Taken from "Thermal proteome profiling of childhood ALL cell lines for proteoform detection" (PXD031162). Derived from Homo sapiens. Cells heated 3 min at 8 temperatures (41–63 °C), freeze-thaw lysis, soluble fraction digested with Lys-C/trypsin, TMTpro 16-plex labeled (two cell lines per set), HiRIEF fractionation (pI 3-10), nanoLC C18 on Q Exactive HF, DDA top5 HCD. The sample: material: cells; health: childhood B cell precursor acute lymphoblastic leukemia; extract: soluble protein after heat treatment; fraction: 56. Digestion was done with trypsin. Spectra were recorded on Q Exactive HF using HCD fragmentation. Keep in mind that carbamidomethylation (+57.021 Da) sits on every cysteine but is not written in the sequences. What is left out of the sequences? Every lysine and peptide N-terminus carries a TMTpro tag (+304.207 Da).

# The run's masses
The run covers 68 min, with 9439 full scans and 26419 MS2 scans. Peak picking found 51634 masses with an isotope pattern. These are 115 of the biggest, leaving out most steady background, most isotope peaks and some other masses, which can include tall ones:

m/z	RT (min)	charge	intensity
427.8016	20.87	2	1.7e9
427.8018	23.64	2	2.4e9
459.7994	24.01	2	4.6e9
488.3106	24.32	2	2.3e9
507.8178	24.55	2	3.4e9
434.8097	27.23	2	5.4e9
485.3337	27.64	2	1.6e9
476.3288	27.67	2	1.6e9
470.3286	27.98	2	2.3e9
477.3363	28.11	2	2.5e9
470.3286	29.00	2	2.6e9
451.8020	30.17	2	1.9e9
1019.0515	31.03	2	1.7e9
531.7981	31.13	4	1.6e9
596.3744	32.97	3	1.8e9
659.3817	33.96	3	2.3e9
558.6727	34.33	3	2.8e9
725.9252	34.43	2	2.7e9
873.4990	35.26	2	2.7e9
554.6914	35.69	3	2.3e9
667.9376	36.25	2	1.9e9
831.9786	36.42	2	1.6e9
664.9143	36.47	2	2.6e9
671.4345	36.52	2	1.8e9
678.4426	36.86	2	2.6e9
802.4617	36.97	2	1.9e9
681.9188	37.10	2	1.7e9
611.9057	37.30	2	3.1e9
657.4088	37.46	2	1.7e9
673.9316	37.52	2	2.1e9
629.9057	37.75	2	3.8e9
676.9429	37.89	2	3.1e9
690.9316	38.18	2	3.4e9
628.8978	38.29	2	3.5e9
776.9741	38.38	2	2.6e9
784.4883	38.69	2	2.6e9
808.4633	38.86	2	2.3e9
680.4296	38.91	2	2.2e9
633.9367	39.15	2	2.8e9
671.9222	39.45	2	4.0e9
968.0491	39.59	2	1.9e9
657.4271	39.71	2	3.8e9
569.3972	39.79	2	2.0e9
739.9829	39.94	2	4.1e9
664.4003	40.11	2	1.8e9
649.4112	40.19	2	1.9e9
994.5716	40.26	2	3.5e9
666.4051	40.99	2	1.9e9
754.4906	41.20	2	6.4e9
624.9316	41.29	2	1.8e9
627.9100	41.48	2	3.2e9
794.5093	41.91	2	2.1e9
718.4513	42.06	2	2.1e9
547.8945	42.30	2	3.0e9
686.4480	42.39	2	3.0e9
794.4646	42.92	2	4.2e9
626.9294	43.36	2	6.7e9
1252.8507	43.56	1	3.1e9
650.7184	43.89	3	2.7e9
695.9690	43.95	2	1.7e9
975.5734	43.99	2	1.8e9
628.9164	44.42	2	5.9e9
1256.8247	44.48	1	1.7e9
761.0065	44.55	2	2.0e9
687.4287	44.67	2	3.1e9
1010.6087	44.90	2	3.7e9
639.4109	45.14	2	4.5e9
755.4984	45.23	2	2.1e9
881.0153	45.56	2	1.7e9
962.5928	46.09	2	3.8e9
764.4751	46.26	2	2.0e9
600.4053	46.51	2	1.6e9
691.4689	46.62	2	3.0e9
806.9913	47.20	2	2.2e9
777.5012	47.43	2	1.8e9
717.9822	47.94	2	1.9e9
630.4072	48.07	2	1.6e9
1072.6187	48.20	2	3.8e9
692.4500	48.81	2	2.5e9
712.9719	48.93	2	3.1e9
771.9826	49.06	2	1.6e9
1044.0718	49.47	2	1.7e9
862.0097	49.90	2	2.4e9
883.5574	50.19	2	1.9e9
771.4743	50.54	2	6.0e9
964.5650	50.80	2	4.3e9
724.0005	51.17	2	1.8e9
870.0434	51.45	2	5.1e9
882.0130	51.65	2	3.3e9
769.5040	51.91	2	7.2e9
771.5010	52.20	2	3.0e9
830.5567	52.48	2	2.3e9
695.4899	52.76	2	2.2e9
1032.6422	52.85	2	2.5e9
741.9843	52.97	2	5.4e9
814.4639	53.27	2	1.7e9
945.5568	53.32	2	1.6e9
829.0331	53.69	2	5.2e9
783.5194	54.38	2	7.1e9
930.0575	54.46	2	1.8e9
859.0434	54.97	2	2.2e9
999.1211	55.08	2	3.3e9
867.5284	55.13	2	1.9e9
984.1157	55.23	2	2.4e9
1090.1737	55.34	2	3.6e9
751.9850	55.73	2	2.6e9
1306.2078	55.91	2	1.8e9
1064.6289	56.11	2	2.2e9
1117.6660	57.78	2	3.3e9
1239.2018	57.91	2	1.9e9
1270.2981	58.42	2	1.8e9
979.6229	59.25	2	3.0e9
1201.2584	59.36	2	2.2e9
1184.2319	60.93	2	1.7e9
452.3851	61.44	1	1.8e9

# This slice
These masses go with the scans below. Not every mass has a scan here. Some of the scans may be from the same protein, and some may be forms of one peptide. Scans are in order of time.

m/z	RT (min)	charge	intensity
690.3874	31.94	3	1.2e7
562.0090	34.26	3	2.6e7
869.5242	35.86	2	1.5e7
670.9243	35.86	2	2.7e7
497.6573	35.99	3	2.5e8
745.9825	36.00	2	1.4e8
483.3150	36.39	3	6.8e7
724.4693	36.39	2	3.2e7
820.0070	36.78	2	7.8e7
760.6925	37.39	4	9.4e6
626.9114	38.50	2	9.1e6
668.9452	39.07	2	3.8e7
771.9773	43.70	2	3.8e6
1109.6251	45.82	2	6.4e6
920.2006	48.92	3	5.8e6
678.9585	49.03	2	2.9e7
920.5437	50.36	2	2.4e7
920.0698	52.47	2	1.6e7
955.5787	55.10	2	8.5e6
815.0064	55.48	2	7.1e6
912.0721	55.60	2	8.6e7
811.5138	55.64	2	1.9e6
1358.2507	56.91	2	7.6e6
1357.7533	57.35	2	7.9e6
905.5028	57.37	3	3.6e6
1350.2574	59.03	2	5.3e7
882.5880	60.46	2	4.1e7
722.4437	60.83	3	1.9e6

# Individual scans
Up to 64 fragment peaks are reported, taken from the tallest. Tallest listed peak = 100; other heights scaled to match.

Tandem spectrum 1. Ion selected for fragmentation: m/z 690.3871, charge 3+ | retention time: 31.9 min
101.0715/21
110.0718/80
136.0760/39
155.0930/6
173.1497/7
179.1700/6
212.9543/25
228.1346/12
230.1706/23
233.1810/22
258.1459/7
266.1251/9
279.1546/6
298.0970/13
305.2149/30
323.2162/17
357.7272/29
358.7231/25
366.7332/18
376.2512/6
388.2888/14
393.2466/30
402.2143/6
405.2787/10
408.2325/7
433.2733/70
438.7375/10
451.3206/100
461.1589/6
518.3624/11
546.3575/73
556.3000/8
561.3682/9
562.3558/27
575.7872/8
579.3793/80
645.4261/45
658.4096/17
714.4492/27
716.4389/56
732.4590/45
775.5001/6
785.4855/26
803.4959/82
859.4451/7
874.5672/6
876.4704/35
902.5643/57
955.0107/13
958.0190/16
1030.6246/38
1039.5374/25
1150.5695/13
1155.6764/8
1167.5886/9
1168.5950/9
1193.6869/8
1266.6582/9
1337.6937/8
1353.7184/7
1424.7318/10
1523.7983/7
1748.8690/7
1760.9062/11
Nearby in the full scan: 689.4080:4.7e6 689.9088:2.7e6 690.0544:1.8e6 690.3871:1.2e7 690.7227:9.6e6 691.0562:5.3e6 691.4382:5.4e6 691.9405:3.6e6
Match: QIVSAVQYCHQK
Confidence in the match: high
What each peak is: {"y1": 451.3206, "y2": 579.3793, "y3": 716.4389, "y3++": 358.7231, "y4": 876.4704, "y4++": 438.7375, "y5": 1039.5374, "y6": 1167.5886, "y7": 1266.6582, "y8": 1337.6937, "y9": 1424.7318, "y10": 1523.7983, "b1": 433.2733, "b2": 546.3575, "b3": 645.4261, "b4": 732.4590, "b5": 803.4959, "b6": 902.5643, "b7": 1030.6246, "b8": 1193.6869, "b9": 1353.7184, "y2-H2O": 561.3682, "y2-NH3": 562.3558, "y4-NH3": 859.4451, "y6-NH3": 1150.5695, "y6-NH3++": 575.7872, "b4-H2O": 714.4492, "b5-H2O": 785.4855, "a1": 405.2787, "a2": 518.3624, "a5": 775.5001, "a6": 874.5672, "internal-VQ": 228.1346, "internal-VSA": 258.1459, "internal-HQ": 266.1251, "internal-CH": 298.0970, "internal-YCH": 461.1589, "imm(Q)": 101.0715, "imm(H)": 110.0718, "imm(Y)": 136.0760, "cleaved tag": 305.2149, "y6 isotope": 1168.5950}

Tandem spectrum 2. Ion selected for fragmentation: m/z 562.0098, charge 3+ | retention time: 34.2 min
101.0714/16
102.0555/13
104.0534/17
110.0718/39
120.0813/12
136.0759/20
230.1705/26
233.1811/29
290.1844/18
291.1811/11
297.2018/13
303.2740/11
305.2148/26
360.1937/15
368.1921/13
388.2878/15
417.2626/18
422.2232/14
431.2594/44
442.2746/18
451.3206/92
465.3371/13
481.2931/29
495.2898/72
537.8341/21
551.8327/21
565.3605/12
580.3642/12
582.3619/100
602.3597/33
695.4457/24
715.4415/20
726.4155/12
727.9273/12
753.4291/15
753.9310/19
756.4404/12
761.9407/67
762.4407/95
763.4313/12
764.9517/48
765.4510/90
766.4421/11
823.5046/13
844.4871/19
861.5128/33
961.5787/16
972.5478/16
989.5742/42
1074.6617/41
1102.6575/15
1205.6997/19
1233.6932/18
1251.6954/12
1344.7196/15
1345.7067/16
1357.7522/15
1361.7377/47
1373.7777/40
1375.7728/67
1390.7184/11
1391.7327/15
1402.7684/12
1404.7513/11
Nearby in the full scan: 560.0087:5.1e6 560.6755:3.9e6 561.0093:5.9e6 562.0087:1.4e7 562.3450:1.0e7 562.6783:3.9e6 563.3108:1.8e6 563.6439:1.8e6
Match: RGTLEQIMK
Confidence in the match: fairly high
What each peak is: {"y1": 451.3206, "y2": 582.3619, "y3": 695.4457, "y4": 823.5046, "b5": 861.5128, "b5++": 431.2594, "b6": 989.5742, "b6++": 495.2898, "b7": 1102.6575, "b7++": 551.8327, "b8": 1233.6932, "y8-H2O": 1205.6997, "b3-NH3": 602.3597, "b4-NH3": 715.4415, "b5-NH3": 844.4871, "b6-NH3": 972.5478, "a6": 961.5787, "a7": 1074.6617, "imm(Q)": 101.0714, "imm(E)": 102.0555, "imm(M)": 104.0534, "cleaved tag": 305.2148}

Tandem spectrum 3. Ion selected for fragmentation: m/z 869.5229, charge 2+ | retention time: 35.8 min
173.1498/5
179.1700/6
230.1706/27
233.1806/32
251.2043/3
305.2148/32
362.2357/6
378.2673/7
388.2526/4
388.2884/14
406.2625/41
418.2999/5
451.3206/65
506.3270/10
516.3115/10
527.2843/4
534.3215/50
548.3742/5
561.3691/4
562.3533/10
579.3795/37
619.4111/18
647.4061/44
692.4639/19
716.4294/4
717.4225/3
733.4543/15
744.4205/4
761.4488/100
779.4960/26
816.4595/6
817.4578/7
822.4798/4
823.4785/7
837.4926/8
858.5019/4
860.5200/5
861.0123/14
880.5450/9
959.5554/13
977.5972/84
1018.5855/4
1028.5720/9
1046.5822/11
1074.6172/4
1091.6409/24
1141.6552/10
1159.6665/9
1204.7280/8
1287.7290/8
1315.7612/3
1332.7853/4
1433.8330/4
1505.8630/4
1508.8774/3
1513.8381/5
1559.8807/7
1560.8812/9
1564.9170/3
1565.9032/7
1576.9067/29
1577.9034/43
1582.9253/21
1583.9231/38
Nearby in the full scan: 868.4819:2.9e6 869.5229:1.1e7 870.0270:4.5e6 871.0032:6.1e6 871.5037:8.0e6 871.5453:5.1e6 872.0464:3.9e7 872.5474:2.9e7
Match: TQLNPTSLQK
Confidence in the match: high
What each peak is: {"y1": 451.3206, "y2": 579.3795, "y3": 692.4639, "y4": 779.4960, "y5": 880.5450, "y6": 977.5972, "y7": 1091.6409, "y8": 1204.7280, "y9": 1332.7853, "b1": 406.2625, "b2": 534.3215, "b3": 647.4061, "b4": 761.4488, "b5": 858.5019, "b6": 959.5554, "b7": 1046.5822, "b8": 1159.6665, "b9": 1287.7290, "y2-H2O": 561.3691, "y2-NH3": 562.3533, "y7-NH3": 1074.6172, "y9-NH3": 1315.7612, "b2-H2O": 516.3115, "b4-NH3": 744.4205, "b7-H2O": 1028.5720, "b8-H2O": 1141.6552, "a1": 378.2673, "a2": 506.3270, "a3": 619.4111, "a4": 733.4543, "a7": 1018.5855, "p-H2O++": 860.5200, "p-NH3++": 861.0123, "internal-PTSLQ": 527.2843, "cleaved tag": 305.2148}

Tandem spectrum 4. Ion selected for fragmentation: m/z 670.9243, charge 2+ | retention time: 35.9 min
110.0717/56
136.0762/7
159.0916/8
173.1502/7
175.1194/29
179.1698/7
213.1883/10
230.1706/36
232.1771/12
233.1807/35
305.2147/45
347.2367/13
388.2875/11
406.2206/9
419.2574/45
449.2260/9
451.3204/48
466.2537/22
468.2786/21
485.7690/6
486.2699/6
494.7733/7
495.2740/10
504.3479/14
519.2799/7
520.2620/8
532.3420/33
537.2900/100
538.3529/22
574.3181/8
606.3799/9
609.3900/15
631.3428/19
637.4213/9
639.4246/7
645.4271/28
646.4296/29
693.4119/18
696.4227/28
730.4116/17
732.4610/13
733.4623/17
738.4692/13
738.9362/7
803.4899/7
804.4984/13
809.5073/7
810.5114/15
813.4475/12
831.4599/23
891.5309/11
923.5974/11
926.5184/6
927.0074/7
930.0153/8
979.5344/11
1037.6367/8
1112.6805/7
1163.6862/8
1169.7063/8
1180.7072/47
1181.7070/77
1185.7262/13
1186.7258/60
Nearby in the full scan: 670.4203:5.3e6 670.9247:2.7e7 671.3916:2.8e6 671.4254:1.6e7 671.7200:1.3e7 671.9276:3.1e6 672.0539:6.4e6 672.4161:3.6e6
Match: NLLSASK
Confidence in the match: high
What each peak is: {"y1": 451.3204, "y2": 538.3529, "y3": 609.3900, "y4": 696.4227, "y5": 809.5073, "b1": 419.2574, "b2": 532.3420, "b3": 645.4271, "b4": 732.4610, "b5": 803.4899, "a2": 504.3479, "cleaved tag": 305.2147}

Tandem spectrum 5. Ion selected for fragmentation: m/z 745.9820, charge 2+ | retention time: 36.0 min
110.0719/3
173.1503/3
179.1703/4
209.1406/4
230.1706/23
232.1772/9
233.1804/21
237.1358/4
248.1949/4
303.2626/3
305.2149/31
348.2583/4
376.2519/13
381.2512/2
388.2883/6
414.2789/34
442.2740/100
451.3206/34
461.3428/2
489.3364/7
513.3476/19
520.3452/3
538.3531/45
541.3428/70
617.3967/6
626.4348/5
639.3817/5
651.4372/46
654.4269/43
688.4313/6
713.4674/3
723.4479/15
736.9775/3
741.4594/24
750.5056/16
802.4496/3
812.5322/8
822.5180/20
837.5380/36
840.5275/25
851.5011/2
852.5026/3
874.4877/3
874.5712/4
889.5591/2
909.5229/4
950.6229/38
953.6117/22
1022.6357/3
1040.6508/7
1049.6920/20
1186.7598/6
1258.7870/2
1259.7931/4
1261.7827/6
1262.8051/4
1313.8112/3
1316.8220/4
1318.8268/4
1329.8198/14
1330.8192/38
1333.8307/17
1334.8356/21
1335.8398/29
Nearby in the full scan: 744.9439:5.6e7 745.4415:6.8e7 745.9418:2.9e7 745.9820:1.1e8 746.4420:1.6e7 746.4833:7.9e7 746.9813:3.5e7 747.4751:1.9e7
Match: HVLSVLSK
Confidence in the match: high
What each peak is: {"y1": 451.3206, "y2": 538.3531, "y3": 651.4372, "y4": 750.5056, "y5": 837.5380, "y6": 950.6229, "y7": 1049.6920, "b1": 442.2740, "b2": 541.3428, "b3": 654.4269, "b4": 741.4594, "b5": 840.5275, "b6": 953.6117, "b7": 1040.6508, "y2-H2O": 520.3452, "b4-H2O": 723.4479, "b5-H2O": 822.5180, "b7-H2O": 1022.6357, "a1": 414.2789, "a2": 513.3476, "a3": 626.4348, "a4": 713.4674, "a5": 812.5322, "p-H2O++": 736.9775, "imm(H)": 110.0719, "cleaved tag": 305.2149}

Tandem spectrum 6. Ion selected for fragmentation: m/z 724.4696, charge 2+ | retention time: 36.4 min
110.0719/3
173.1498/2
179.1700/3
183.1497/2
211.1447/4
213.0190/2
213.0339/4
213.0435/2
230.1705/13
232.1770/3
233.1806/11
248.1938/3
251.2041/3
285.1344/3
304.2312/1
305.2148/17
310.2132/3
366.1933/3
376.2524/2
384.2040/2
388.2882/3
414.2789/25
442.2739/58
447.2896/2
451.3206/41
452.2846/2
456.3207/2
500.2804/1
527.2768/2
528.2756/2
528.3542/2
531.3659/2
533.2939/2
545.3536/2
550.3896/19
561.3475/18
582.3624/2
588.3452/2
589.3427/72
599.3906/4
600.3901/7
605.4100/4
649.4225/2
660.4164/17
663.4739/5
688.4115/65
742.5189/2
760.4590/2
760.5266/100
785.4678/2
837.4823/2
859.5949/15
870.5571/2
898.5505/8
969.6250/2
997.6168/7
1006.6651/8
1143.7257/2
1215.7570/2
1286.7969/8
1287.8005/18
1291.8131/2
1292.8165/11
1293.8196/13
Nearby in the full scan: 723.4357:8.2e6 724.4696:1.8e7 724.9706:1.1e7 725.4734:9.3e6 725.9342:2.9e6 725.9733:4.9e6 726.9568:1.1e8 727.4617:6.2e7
Match: HFVPLVK
Confidence in the match: high
What each peak is: {"y1": 451.3206, "y2": 550.3896, "y3": 663.4739, "y4": 760.5266, "y5": 859.5949, "y6": 1006.6651, "b1": 442.2739, "b2": 589.3427, "b3": 688.4115, "b4": 785.4678, "b5": 898.5505, "b6": 997.6168, "y4-H2O": 742.5189, "a1": 414.2789, "a2": 561.3475, "a3": 660.4164, "a5": 870.5571, "a6": 969.6250, "internal-PL-CO": 183.1497, "internal-PL": 211.1447, "internal-VPL": 310.2132, "imm(H)": 110.0719, "cleaved tag": 305.2148}

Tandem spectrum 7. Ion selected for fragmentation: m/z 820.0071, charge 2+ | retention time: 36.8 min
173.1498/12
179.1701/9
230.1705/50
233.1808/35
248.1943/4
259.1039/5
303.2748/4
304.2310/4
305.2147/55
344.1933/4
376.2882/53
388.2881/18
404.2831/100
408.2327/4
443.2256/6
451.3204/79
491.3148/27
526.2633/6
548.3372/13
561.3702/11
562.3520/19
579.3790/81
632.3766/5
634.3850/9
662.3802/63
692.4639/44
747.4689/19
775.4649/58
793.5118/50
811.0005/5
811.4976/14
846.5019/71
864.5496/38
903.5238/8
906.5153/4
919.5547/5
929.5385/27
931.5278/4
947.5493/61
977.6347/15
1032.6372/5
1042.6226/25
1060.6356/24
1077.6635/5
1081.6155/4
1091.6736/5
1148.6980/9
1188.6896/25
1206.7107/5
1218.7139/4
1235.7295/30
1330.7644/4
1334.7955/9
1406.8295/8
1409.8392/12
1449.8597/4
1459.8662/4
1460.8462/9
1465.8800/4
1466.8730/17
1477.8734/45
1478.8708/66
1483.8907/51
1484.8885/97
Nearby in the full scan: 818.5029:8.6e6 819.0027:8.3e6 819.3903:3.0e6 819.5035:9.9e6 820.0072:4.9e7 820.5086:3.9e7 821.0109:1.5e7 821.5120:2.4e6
Match: VSGNLATIQK
Confidence in the match: high
What each peak is: {"y1": 451.3204, "y2": 579.3790, "y3": 692.4639, "y4": 793.5118, "y5": 864.5496, "y6": 977.6347, "y7": 1091.6736, "y8": 1148.6980, "y9": 1235.7295, "b1": 404.2831, "b2": 491.3148, "b3": 548.3372, "b4": 662.3802, "b5": 775.4649, "b6": 846.5019, "b7": 947.5493, "b8": 1060.6356, "b9": 1188.6896, "y2-H2O": 561.3702, "y2-NH3": 562.3520, "y9-NH3": 1218.7139, "b7-H2O": 929.5385, "b8-H2O": 1042.6226, "a1": 376.2882, "a4": 634.3850, "a5": 747.4689, "a7": 919.5547, "a8": 1032.6372, "p-H2O++": 811.0005, "p-NH3++": 811.4976, "internal-SGN": 259.1039, "cleaved tag": 305.2147}

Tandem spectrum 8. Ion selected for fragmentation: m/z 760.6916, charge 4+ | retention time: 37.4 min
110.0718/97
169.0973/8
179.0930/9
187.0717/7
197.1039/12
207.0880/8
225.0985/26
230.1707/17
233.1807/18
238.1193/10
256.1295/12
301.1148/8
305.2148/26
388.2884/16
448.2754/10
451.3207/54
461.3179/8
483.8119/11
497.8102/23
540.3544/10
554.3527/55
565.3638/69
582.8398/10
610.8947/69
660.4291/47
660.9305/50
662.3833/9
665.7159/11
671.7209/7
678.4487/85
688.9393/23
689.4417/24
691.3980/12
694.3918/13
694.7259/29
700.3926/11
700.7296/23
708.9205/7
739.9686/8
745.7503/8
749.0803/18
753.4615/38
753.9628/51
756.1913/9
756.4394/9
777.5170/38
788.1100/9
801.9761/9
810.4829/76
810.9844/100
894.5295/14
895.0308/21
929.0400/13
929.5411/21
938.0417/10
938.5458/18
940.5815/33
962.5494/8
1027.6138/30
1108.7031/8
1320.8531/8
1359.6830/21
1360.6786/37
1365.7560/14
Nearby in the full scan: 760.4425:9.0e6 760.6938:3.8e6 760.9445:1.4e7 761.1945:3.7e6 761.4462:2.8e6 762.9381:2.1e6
Match: RPHLSVILVGENPASHSYVLNK as its M+1 isotope
Confidence in the match: high
What each peak is: {"y1": 451.3207, "y2": 565.3638, "y3": 678.4487, "y4": 777.5170, "y5": 940.5815, "y6": 1027.6138, "y7++": 582.8398, "b1": 461.3179, "b5++": 448.2754, "b6++": 497.8102, "b7++": 554.3527, "b8++": 610.8947, "b9++": 660.4291, "b10++": 688.9393, "b11++": 753.4615, "b12++": 810.4829, "b14++": 894.5295, "b15++": 938.0417, "b17+++": 700.3926, "b2-H2O": 540.3544, "b12-NH3++": 801.9761, "b15-H2O++": 929.0400, "p-NH3++++": 756.1913, "internal-PA": 169.0973, "internal-GE": 187.0717, "internal-SH-CO": 197.1039, "internal-SH-H2O": 207.0880, "internal-SH": 225.0985, "internal-PAS-H2O": 238.1193, "internal-PAS": 256.1295, "internal-GEN": 301.1148, "imm(H)": 110.0718, "cleaved tag": 305.2148, "b9++ isotope": 660.9305, "b10++ isotope": 689.4417, "b17+++ isotope": 700.7296, "b11++ isotope": 753.9628, "p-NH3++++ isotope": 756.4394, "b12++ isotope": 810.9844, "b14++ isotope": 895.0308, "b15-H2O++ isotope": 929.5411, "b15++ isotope": 938.5458}

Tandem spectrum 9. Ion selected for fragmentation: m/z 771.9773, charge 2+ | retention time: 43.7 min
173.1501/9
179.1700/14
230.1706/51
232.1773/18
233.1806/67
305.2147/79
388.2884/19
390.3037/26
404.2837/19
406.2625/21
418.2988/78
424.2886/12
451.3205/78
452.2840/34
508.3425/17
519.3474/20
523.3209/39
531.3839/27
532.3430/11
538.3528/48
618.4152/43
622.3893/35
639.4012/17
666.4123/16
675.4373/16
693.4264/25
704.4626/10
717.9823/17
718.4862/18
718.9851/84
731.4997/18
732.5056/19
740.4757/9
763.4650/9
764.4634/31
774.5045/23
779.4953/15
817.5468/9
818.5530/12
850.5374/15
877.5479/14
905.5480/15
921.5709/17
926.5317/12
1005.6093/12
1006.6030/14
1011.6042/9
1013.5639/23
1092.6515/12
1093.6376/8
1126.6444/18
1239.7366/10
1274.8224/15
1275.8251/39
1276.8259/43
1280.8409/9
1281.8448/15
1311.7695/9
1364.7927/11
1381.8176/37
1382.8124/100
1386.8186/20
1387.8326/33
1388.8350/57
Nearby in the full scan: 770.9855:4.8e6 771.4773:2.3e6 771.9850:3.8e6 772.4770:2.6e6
Match: FAVAALQSK
Confidence in the match: high
What each peak is: {"y1": 451.3205, "y2": 538.3528, "y3": 666.4123, "y4": 779.4953, "y5": 850.5374, "y6": 921.5709, "b1": 452.2840, "b2": 523.3209, "b3": 622.3893, "b4": 693.4264, "b5": 764.4634, "b6": 877.5479, "b7": 1005.6093, "a1": 424.2886, "p-NH3++": 763.4650, "cleaved tag": 305.2147}

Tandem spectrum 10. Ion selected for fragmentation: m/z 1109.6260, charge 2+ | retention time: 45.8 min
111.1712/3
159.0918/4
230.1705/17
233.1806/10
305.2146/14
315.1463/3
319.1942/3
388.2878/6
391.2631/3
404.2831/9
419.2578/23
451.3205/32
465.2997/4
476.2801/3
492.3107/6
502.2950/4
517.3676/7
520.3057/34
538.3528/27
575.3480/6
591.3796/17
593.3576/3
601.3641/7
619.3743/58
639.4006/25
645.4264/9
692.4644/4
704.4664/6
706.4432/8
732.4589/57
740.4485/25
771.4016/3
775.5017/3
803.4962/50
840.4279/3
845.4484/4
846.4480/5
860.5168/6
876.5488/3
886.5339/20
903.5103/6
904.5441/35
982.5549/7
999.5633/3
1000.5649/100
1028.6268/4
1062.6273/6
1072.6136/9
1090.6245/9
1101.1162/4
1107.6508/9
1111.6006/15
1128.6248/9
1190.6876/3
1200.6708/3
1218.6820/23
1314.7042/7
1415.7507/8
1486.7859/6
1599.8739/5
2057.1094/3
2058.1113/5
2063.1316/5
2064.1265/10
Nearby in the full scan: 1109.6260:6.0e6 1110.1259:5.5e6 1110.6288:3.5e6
Match: NTVLATWQPYTTSK
Confidence in the match: high
What each peak is: {"y1": 451.3205, "y2": 538.3528, "y3": 639.4006, "y4": 740.4485, "y5": 903.5103, "y6": 1000.5649, "y7": 1128.6248, "y8": 1314.7042, "y9": 1415.7507, "y10": 1486.7859, "y11": 1599.8739, "b1": 419.2578, "b2": 520.3057, "b3": 619.3743, "b4": 732.4589, "b5": 803.4962, "b6": 904.5441, "b7": 1090.6245, "b8": 1218.6820, "y6-H2O": 982.5549, "y7-NH3": 1111.6006, "b2-H2O": 502.2950, "b3-H2O": 601.3641, "b6-H2O": 886.5339, "b7-H2O": 1072.6136, "b8-H2O": 1200.6708, "a1": 391.2631, "a2": 492.3107, "a3": 591.3796, "a4": 704.4664, "a5": 775.5017, "a6": 876.5488, "a7": 1062.6273, "a8": 1190.6876, "p-NH3++": 1101.1162, "internal-WQ": 315.1463, "imm(W)": 159.0918, "cleaved tag": 305.2146}

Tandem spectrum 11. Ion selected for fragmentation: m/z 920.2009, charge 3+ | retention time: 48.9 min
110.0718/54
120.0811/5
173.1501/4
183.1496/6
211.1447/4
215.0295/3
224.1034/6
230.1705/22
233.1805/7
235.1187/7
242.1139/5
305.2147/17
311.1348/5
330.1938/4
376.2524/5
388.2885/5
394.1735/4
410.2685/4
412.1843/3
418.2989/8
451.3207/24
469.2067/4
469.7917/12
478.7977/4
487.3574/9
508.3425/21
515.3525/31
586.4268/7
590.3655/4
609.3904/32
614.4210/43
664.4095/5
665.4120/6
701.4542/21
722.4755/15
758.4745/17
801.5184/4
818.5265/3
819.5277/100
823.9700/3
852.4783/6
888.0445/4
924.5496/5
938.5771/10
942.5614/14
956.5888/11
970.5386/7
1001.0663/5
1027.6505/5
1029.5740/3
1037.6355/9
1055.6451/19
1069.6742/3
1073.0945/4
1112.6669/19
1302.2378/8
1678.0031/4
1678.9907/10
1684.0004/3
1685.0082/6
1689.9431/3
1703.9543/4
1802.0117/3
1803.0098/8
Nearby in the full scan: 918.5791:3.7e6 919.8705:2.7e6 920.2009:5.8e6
Match: no reliable match

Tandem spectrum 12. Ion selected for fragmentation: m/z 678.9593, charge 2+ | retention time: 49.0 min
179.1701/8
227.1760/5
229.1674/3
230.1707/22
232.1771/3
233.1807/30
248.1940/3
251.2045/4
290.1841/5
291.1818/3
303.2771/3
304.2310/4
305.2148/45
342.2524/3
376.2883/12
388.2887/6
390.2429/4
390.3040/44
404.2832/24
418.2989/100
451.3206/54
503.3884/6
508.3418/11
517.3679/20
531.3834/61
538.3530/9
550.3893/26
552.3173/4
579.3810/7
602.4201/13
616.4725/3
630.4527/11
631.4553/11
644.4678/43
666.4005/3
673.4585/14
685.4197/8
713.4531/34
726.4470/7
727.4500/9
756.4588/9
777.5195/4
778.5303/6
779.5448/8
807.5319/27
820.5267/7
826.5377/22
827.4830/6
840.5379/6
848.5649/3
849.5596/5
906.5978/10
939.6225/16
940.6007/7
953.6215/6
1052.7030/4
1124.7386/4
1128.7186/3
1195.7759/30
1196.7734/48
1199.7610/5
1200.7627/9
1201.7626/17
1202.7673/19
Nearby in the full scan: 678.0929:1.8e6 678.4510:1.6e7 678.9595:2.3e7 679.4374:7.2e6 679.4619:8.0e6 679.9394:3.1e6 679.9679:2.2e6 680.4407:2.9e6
Match: unassigned

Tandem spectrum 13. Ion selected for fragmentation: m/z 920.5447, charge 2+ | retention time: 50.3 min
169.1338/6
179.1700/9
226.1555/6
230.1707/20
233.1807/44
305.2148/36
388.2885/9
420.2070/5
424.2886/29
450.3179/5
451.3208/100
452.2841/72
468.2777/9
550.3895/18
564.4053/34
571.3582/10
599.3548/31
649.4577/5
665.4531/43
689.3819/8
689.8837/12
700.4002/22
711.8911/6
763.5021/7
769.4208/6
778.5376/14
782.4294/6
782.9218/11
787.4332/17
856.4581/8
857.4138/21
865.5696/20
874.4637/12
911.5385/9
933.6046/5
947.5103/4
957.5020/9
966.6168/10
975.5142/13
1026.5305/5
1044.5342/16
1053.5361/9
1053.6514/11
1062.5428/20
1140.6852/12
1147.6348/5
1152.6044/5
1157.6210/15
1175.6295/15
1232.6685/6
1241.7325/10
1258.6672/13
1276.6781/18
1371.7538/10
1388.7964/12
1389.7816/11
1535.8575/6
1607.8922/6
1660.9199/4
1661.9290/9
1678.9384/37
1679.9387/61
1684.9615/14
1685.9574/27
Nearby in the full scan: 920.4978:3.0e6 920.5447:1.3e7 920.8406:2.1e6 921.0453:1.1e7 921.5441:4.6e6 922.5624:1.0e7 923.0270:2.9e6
Match: FFTSSTSLTLK
Confidence in the match: high
What each peak is: {"y1": 451.3208, "y2": 564.4053, "y3": 665.4531, "y4": 778.5376, "y5": 865.5696, "y6": 966.6168, "y7": 1053.6514, "y8": 1140.6852, "y9": 1241.7325, "y10": 1388.7964, "b1": 452.2841, "b2": 599.3548, "b3": 700.4002, "b4": 787.4332, "b5": 874.4637, "b6": 975.5142, "b7": 1062.5428, "b8": 1175.6295, "b9": 1276.6781, "b4-H2O": 769.4208, "b5-H2O": 856.4581, "b6-H2O": 957.5020, "b7-H2O": 1044.5342, "b8-H2O": 1157.6210, "b9-H2O": 1258.6672, "b10-H2O": 1371.7538, "a1": 424.2886, "a2": 571.3582, "a8": 1147.6348, "p-H2O++": 911.5385, "cleaved tag": 305.2148}

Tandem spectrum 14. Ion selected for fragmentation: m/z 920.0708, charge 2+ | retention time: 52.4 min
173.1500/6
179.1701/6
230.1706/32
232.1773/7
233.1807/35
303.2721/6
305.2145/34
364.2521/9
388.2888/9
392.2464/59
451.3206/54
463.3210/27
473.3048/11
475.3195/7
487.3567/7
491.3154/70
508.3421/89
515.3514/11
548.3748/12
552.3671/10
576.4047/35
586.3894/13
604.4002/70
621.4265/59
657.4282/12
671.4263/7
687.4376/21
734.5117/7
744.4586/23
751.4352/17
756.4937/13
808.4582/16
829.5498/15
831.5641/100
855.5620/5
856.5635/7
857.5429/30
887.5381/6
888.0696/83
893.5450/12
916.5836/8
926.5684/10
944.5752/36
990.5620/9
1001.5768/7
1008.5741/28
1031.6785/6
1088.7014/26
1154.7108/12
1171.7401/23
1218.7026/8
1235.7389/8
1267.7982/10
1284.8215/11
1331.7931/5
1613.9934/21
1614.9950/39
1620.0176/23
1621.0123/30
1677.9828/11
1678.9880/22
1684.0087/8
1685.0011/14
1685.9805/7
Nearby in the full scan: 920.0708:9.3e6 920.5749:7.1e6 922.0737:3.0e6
Match: SVIM(+15.99)GLSPILGK
Confidence in the match: high
What each peak is: {"y1": 451.3206, "y2": 508.3421, "y3": 621.4265, "y4": 734.5117, "y5": 831.5641, "y7": 1031.6785, "y8": 1088.7014, "y9": 1235.7389, "b1": 392.2464, "b2": 491.3154, "b3": 604.4002, "b4": 751.4352, "b5": 808.4582, "b7": 1008.5741, "b9": 1218.7026, "b10": 1331.7931, "y9-CH4SO": 1171.7401, "y10-CH4SO": 1284.8215, "b2-H2O": 473.3048, "b3-H2O": 586.3894, "b4-CH4SO": 687.4376, "b5-CH4SO": 744.4586, "b6-CH4SO": 857.5429, "b7-CH4SO": 944.5752, "b7-H2O": 990.5620, "b9-CH4SO": 1154.7108, "b10-CH4SO": 1267.7982, "a1": 364.2521, "a2": 463.3210, "a3": 576.4047, "p-CH4SO++": 888.0696, "cleaved tag": 305.2145}

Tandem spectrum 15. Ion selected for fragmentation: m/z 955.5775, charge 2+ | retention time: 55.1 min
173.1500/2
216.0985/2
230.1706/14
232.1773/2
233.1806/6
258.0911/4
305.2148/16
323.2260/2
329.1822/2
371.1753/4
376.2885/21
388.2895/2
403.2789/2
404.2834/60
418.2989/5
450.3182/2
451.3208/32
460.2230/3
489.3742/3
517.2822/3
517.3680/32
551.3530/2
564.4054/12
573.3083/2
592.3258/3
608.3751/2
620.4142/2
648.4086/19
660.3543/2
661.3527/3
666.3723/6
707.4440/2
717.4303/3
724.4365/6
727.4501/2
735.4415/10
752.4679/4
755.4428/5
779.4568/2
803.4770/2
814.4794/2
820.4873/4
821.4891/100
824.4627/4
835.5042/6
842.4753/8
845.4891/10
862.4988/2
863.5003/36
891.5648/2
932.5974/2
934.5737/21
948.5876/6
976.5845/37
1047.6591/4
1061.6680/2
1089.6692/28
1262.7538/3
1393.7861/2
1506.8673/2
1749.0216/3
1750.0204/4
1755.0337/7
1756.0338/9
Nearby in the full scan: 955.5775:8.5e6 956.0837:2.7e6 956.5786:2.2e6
Match: VIMSQILPCIK
Confidence in the match: high
What each peak is: {"y1": 451.3208, "y2": 564.4054, "y3": 724.4365, "y4": 821.4891, "y5": 934.5737, "y6": 1047.6591, "y8": 1262.7538, "y9": 1393.7861, "y10": 1506.8673, "b1": 404.2834, "b2": 517.3680, "b3": 648.4086, "b4": 735.4415, "b5": 863.5003, "b6": 976.5845, "b7": 1089.6692, "y4-H2O": 803.4770, "b4-H2O": 717.4303, "b5-H2O": 845.4891, "a1": 376.2885, "a2": 489.3742, "a3": 620.4142, "a4": 707.4440, "a5": 835.5042, "a6": 948.5876, "a7": 1061.6680, "internal-SQ": 216.0985, "internal-PC": 258.0911, "internal-SQI": 329.1822, "internal-LPC": 371.1753, "internal-IMSQ": 460.2230, "cleaved tag": 305.2148}

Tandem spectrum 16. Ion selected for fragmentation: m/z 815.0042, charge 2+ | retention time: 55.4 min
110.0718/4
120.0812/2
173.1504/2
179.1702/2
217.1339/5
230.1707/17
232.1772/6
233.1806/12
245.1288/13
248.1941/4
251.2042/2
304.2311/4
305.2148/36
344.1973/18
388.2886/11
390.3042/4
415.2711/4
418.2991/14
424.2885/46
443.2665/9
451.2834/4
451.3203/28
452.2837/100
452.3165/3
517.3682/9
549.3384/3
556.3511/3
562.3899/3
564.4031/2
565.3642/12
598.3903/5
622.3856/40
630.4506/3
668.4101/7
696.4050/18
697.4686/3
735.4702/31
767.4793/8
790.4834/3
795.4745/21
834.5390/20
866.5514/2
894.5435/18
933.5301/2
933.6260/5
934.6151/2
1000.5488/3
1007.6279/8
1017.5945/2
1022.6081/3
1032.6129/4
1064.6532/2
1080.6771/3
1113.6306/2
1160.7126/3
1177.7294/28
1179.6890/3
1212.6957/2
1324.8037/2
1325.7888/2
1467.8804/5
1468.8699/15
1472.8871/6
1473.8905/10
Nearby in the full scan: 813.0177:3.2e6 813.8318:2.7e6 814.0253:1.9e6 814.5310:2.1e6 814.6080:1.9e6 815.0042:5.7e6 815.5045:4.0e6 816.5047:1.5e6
Match: FPFVVLGNK
Confidence in the match: high
What each peak is: {"y1": 451.3203, "y2": 565.3642, "y3": 622.3856, "y4": 735.4702, "y5": 834.5390, "y7": 1080.6771, "y8": 1177.7294, "b1": 452.2837, "b2": 549.3384, "b3": 696.4050, "b4": 795.4745, "b5": 894.5435, "b6": 1007.6279, "b7": 1064.6532, "y8-NH3": 1160.7126, "a1": 424.2885, "a3": 668.4101, "a4": 767.4793, "a5": 866.5514, "internal-PF-CO": 217.1339, "internal-PF": 245.1288, "internal-PFV": 344.1973, "internal-PFVV": 443.2665, "internal-PFVVL": 556.3511, "imm(F)": 120.0812, "cleaved tag": 305.2148}

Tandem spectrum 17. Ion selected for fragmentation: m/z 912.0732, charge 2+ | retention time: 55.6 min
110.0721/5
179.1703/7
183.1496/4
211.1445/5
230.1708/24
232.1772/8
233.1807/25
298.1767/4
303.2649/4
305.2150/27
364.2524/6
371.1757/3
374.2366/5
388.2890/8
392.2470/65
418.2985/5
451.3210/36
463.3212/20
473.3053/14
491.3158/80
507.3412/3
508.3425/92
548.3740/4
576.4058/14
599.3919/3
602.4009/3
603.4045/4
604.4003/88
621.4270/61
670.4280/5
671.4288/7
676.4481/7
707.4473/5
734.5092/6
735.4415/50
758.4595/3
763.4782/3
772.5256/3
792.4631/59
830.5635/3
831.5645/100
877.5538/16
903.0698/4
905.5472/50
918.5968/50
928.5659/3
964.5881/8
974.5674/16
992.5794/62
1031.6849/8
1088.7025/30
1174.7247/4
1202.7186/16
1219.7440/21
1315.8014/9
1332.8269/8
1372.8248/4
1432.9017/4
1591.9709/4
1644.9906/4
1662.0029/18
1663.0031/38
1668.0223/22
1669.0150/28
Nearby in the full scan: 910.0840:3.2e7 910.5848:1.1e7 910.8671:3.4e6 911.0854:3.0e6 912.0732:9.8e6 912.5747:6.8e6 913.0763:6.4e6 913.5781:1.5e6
Compared with scan 14, this peptide measures about 16.00 Da lighter. Shared peaks include that scan's b3, y1, y2, y3, y4, y5, y7 and y8. Moved by the same mass: scan 14's b4 to 735.4415, b5 to 792.4631, b7 to 992.5794, b9 to 1202.7186, b10 to 1315.8014.
Match: SVIMGLSPILGK
Confidence in the match: high
What each peak is: {"y1": 451.3210, "y2": 508.3425, "y3": 621.4270, "y4": 734.5092, "y5": 831.5645, "y6": 918.5968, "y7": 1031.6849, "y8": 1088.7025, "y9": 1219.7440, "y10": 1332.8269, "b1": 392.2470, "b2": 491.3158, "b3": 604.4003, "b4": 735.4415, "b5": 792.4631, "b6": 905.5472, "b7": 992.5794, "b9": 1202.7186, "b10": 1315.8014, "b11": 1372.8248, "y7-H2O++": 507.3412, "y11-H2O++": 707.4473, "b2-H2O": 473.3053, "b7-H2O": 974.5674, "a1": 364.2524, "a2": 463.3212, "a3": 576.4058, "a6": 877.5538, "a7": 964.5881, "a9": 1174.7247, "p-H2O++": 903.0698, "internal-PI-CO": 183.1496, "internal-PI": 211.1445, "internal-LSP": 298.1767, "cleaved tag": 305.2150}

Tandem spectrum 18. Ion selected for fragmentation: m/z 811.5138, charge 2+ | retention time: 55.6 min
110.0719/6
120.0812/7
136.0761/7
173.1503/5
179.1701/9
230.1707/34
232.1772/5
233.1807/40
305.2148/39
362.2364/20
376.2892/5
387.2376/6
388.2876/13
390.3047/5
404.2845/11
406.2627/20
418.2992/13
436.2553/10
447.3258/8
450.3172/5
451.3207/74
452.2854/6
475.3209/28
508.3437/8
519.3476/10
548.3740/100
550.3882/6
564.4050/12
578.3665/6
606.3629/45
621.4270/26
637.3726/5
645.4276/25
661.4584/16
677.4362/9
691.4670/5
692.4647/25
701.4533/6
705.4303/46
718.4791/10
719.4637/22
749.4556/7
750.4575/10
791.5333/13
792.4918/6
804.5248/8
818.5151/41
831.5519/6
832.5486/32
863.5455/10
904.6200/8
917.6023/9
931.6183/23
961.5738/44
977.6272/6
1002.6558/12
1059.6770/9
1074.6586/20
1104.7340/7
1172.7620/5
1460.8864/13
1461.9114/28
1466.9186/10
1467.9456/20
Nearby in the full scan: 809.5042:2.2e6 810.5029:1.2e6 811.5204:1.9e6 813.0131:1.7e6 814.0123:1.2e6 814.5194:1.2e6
Match: GLMVLE(+14.02)LPK
Confidence in the match: fairly high
What each peak is: {"y1": 451.3207, "y2": 548.3740, "y3": 661.4584, "y4": 804.5248, "y5": 917.6023, "b1": 362.2364, "b2": 475.3209, "b3": 606.3629, "b4": 705.4303, "b5": 818.5151, "b6": 961.5738, "b7": 1074.6586, "a2": 447.3258, "a3": 578.3665, "a4": 677.4362, "cleaved tag": 305.2148}

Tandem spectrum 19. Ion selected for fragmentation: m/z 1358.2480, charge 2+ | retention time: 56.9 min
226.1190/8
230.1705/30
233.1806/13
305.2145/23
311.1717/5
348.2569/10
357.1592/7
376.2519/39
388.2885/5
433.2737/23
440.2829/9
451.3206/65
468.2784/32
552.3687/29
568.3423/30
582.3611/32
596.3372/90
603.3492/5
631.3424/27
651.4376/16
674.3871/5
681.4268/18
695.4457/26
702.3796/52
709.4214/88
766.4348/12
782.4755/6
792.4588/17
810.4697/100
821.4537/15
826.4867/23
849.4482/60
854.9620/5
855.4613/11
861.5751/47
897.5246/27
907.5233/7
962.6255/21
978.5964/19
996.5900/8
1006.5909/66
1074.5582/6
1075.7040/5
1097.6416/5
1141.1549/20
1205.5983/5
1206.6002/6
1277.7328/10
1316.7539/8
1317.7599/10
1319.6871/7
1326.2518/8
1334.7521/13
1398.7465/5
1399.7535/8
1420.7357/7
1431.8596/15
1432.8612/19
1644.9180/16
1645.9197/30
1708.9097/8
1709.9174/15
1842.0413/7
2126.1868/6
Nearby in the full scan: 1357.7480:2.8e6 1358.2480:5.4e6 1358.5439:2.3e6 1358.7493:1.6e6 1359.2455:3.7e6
Match: AGYITPVPGGVGPM(+15.99)TVAMLMK as its M+1 isotope
Confidence in the match: fairly high
What each peak is: {"y1": 451.3206, "y2": 582.3611, "y3": 695.4457, "y4": 826.4867, "y5": 897.5246, "y6": 996.5900, "y7": 1097.6416, "y10": 1398.7465, "y14": 1708.9097, "y14++": 854.9620, "b1": 376.2519, "b2": 433.2737, "b3": 596.3372, "b4": 709.4214, "b5": 810.4697, "b6": 907.5233, "b7": 1006.5909, "b11": 1316.7539, "y9-CH4SO": 1277.7328, "y10-CH4SO": 1334.7521, "y14-CH4SO": 1644.9180, "b5-H2O": 792.4588, "a1": 348.2569, "a3": 568.3423, "a4": 681.4268, "a5": 782.4755, "a7": 978.5964, "internal-VPGG": 311.1717, "cleaved tag": 305.2145, "y14++ isotope": 855.4613, "b11 isotope": 1317.7599, "y10 isotope": 1399.7535, "y14-CH4SO isotope": 1645.9197, "y14 isotope": 1709.9174}

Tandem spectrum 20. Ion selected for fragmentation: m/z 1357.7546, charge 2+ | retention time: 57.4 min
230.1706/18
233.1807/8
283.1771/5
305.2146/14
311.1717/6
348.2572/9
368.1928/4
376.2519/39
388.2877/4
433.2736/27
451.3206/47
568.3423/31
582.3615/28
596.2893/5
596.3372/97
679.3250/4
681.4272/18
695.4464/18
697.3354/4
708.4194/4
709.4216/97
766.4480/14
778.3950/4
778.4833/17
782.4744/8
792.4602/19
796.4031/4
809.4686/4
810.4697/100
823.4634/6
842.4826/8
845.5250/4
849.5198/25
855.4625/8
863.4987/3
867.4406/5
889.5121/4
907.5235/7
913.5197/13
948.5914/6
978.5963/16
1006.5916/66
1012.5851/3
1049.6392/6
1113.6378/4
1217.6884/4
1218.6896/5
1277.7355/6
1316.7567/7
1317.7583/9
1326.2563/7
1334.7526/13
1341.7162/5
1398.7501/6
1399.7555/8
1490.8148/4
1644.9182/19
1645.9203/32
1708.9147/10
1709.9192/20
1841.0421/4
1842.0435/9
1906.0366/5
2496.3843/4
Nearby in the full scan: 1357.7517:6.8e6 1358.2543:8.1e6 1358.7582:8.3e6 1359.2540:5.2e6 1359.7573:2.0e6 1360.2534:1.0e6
Match: AGYITPVPGGVGPMTVAM(+15.99)LMK
Confidence in the match: high
What each peak is: {"y1": 451.3206, "y2": 582.3615, "y3": 695.4464, "y4": 842.4826, "y5": 913.5197, "y6": 1012.5851, "y7": 1113.6378, "y10": 1398.7501, "y14": 1708.9147, "b1": 376.2519, "b2": 433.2736, "b3": 596.3372, "b4": 709.4216, "b5": 810.4697, "b6": 907.5235, "b7": 1006.5916, "b10": 1217.6884, "b11": 1316.7567, "y4-CH4SO": 778.4833, "y5-CH4SO": 849.5198, "y6-CH4SO": 948.5914, "y7-CH4SO": 1049.6392, "y9-CH4SO": 1277.7355, "y10-CH4SO": 1334.7526, "y14-CH4SO": 1644.9182, "y16-CH4SO": 1841.0421, "b5-H2O": 792.4602, "b6-H2O": 889.5121, "a1": 348.2572, "a3": 568.3423, "a4": 681.4272, "a5": 782.4744, "a7": 978.5963, "internal-VPGG": 311.1717, "internal-PGGVG": 368.1928, "cleaved tag": 305.2146, "b10 isotope": 1218.6896, "b11 isotope": 1317.7583, "y10 isotope": 1399.7555, "y14-CH4SO isotope": 1645.9203, "y14 isotope": 1709.9192}

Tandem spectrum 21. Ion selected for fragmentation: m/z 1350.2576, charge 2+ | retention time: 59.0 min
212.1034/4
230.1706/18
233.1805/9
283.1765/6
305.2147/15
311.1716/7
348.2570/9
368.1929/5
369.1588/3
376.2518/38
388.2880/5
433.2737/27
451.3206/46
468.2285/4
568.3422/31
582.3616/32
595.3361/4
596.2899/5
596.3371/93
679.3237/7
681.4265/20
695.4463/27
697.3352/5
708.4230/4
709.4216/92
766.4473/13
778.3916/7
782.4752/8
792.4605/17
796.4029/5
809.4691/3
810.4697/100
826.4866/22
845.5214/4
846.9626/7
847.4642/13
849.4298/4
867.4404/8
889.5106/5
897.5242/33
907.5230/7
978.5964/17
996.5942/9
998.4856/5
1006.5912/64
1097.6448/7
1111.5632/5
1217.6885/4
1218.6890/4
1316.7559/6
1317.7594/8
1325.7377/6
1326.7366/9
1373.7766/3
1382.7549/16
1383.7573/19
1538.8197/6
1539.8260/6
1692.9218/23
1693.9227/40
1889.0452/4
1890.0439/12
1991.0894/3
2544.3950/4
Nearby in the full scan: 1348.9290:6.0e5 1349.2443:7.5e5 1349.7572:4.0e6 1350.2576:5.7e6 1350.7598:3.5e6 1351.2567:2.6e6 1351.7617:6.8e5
Match: AGYITPVPGGVGPMTVAMLMK as its M+1 isotope
Confidence in the match: high
What each peak is: {"y1": 451.3206, "y2": 582.3616, "y3": 695.4463, "y4": 826.4866, "y5": 897.5242, "y6": 996.5942, "y7": 1097.6448, "y9": 1325.7377, "y10": 1382.7549, "y14": 1692.9218, "y14++": 846.9626, "y16": 1889.0452, "b1": 376.2518, "b2": 433.2737, "b3": 596.3371, "b4": 709.4216, "b5": 810.4697, "b6": 907.5230, "b7": 1006.5912, "b10": 1217.6885, "b11": 1316.7559, "b12": 1373.7766, "b5-H2O": 792.4605, "b6-H2O": 889.5106, "a1": 348.2570, "a3": 568.3422, "a4": 681.4265, "a5": 782.4752, "a7": 978.5964, "internal-PGG": 212.1034, "internal-VPGG": 311.1716, "internal-PGGVG": 368.1929, "cleaved tag": 305.2147, "y14++ isotope": 847.4642, "b10 isotope": 1218.6890, "b11 isotope": 1317.7594, "y9 isotope": 1326.7366, "y10 isotope": 1383.7573, "y14 isotope": 1693.9227, "y16 isotope": 1890.0439}

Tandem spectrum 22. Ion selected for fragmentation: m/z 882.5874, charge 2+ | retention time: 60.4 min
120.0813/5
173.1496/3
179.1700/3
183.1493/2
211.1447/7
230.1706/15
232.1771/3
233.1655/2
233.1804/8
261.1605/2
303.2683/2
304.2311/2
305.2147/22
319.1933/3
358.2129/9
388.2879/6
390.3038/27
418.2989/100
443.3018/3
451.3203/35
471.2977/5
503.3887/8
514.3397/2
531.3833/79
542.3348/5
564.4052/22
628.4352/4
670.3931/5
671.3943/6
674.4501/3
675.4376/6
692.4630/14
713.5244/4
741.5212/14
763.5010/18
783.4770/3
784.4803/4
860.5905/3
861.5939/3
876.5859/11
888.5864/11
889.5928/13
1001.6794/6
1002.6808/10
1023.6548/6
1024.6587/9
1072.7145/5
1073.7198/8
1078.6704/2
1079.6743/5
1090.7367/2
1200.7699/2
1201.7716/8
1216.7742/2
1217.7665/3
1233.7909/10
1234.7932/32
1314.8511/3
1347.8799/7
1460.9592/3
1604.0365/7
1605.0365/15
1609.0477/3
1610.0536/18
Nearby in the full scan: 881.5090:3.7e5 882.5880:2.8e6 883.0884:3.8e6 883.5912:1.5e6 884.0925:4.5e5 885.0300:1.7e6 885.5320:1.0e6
Match: LLPLFLAQLK
Confidence in the match: high
What each peak is: {"y1": 451.3203, "y2": 564.4052, "y3": 692.4630, "y4": 763.5010, "y5": 876.5859, "y6": 1023.6548, "y8": 1233.7909, "b1": 418.2989, "b2": 531.3833, "b3": 628.4352, "b4": 741.5212, "b5": 888.5864, "b6": 1001.6794, "b7": 1072.7145, "b8": 1200.7699, "y3-H2O": 674.4501, "y3-NH3": 675.4376, "y8-NH3": 1216.7742, "a1": 390.3038, "a2": 503.3887, "a4": 713.5244, "a5": 860.5905, "internal-LP-CO": 183.1493, "internal-LP": 211.1447, "internal-LF-CO": 233.1655, "internal-LF": 261.1605, "internal-PLF": 358.2129, "internal-LPLF": 471.2977, "internal-PLFLA": 542.3348, "internal-PLFLAQ": 670.3931, "imm(F)": 120.0813, "cleaved tag": 305.2147, "a5 isotope": 861.5939}

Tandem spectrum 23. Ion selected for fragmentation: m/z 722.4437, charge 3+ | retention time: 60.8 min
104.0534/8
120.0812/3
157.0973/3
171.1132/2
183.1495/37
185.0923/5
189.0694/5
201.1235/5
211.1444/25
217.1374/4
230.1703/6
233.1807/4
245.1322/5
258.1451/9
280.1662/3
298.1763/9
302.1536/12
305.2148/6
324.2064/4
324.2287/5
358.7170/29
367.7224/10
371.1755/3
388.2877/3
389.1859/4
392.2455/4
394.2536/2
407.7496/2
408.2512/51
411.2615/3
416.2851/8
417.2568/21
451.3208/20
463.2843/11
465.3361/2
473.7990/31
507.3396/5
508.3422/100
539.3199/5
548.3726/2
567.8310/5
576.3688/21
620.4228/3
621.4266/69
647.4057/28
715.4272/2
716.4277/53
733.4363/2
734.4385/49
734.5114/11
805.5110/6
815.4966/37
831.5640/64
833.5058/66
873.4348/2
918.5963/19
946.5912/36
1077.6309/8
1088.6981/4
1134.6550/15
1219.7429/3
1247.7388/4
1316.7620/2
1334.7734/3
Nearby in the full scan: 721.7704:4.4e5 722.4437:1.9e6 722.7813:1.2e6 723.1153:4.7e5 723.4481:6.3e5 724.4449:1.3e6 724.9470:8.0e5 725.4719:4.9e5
Relative to scan 17, this peptide measures about 342.18 Da heavier. Shared peaks include that scan's y1, y2, y3, y4, y5, y6, y8 and y9. Moved by the same mass: scan 17's b2 to 833.5058 (b6 here), b3 to 946.5912 (b7 here), b4 to 1077.6309 (b8 here), b5 to 1134.6550 (b9 here), b6 to 1247.7388 (b10 here).
Match: SALASVIMGLSPILGK
Confidence in the match: high
What each peak is: {"y1": 451.3208, "y2": 508.3422, "y3": 621.4266, "y4": 734.5114, "y5": 831.5640, "y5++": 416.2851, "y6": 918.5963, "y8": 1088.6981, "y9": 1219.7429, "b1": 392.2455, "b2": 463.2843, "b3": 576.3688, "b4": 647.4057, "b5": 734.4385, "b6": 833.5058, "b7": 946.5912, "b8": 1077.6309, "b9": 1134.6550, "b10": 1247.7388, "b11": 1334.7734, "y7-H2O++": 507.3396, "b5-H2O": 716.4277, "b6-H2O": 815.4966, "b11-H2O": 1316.7620, "a3": 548.3726, "a6": 805.5110, "internal-SP-CO": 157.0973, "internal-GL": 171.1132, "internal-PI-CO": 183.1495, "internal-SP": 185.0923, "internal-MG": 189.0694, "internal-LS": 201.1235, "internal-PI": 211.1444, "internal-IM-CO": 217.1374, "internal-IM": 245.1322, "internal-ASV": 258.1451, "internal-LSP-H2O": 280.1662, "internal-LSP": 298.1763, "internal-IMG": 302.1536, "internal-PIL": 324.2287, "internal-MGLS": 389.1859, "internal-LSPI": 411.2615, "imm(M)": 104.0534, "cleaved tag": 305.2148}

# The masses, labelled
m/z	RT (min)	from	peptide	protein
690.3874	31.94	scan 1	QIVSAVQYCHQK	MARK3 (or a close relative)
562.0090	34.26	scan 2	RGTLEQIMK	MARK3 (or a close relative)
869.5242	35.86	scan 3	TQLNPTSLQK	MARK3 (or a close relative)
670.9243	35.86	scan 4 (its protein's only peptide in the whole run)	NLLSASK	LYST (or a close relative) (rests on one peptide)
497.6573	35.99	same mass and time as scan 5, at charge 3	HVLSVLSK	GSS
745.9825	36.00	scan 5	HVLSVLSK	GSS
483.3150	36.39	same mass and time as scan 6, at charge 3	HFVPLVK	PPP2R1A
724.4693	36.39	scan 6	HFVPLVK	PPP2R1A
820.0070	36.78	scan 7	VSGNLATIQK	ARHGAP15
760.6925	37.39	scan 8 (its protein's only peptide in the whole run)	RPHLSVILVGENPASHSYVLNK as its M+1 isotope	MTHFD2 (rests on one peptide)
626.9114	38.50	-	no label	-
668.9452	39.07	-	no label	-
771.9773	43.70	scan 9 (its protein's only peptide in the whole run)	FAVAALQSK	OBI1 (rests on one peptide)
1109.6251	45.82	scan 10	NTVLATWQPYTTSK	EIF2A
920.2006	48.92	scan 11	no label	-
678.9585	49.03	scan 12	no label	-
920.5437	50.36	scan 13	FFTSSTSLTLK	NUP88
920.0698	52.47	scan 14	SVIM(+15.99)GLSPILGK	PPP2R1A
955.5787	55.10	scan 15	VIMSQILPCIK	PPP2R1A
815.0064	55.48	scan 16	FPFVVLGNK	RAB7A (or a close relative)
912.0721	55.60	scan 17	SVIMGLSPILGK	PPP2R1A
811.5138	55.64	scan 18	GLMVLE(+14.02)LPK	NUP88
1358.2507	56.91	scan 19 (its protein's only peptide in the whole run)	AGYITPVPGGVGPM(+15.99)TVAMLMK as its M+1 isotope	MTHFD2 (rests on one peptide)
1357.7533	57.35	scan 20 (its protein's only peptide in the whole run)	AGYITPVPGGVGPMTVAM(+15.99)LMK	MTHFD2 (rests on one peptide)
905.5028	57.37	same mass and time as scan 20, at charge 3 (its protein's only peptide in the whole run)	AGYITPVPGGVGPMTVAM(+15.99)LMK	MTHFD2 (rests on one peptide)
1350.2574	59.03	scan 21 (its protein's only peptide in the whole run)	AGYITPVPGGVGPMTVAMLMK as its M+1 isotope	MTHFD2 (rests on one peptide)
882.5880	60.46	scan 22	LLPLFLAQLK	PPP2R1A (or a close relative)
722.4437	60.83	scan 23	SALASVIMGLSPILGK	PPP2R1A

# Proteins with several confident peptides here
- Scans 1, 2 and 3: 3 peptides of MAP/microtubule affinity-regulating kinase 3 (MARK3, P27448). These scans cover residues 90-99, 161-172 and 295-303 of its 753 residues. Each could also come from a close relative.
- Scans 6, 14, 15, 17, 22 and 23: 5 peptides of Serine/threonine-protein phosphatase 2A 65 kDa regulatory subunit A alpha isoform (PPP2R1A, P30153). These scans cover residues 127-133, 321-331, 343-358 and 365-374 of its 589 residues. 1 of the peptides could also come from a close relative.
- Scans 8, 19, 20 and 21: 2 peptides of Bifunctional methylenetetrahydrofolate dehydrogenase/cyclohydrolase, mitochondrial (MTHFD2, P13995). These scans cover residues 67-88 and 302-322 of its 350 residues.
- Scans 13 and 18: 2 peptides of Nuclear pore complex protein Nup88 (NUP88, Q99567). These scans cover residues 130-138 and 164-174 of its 741 residues.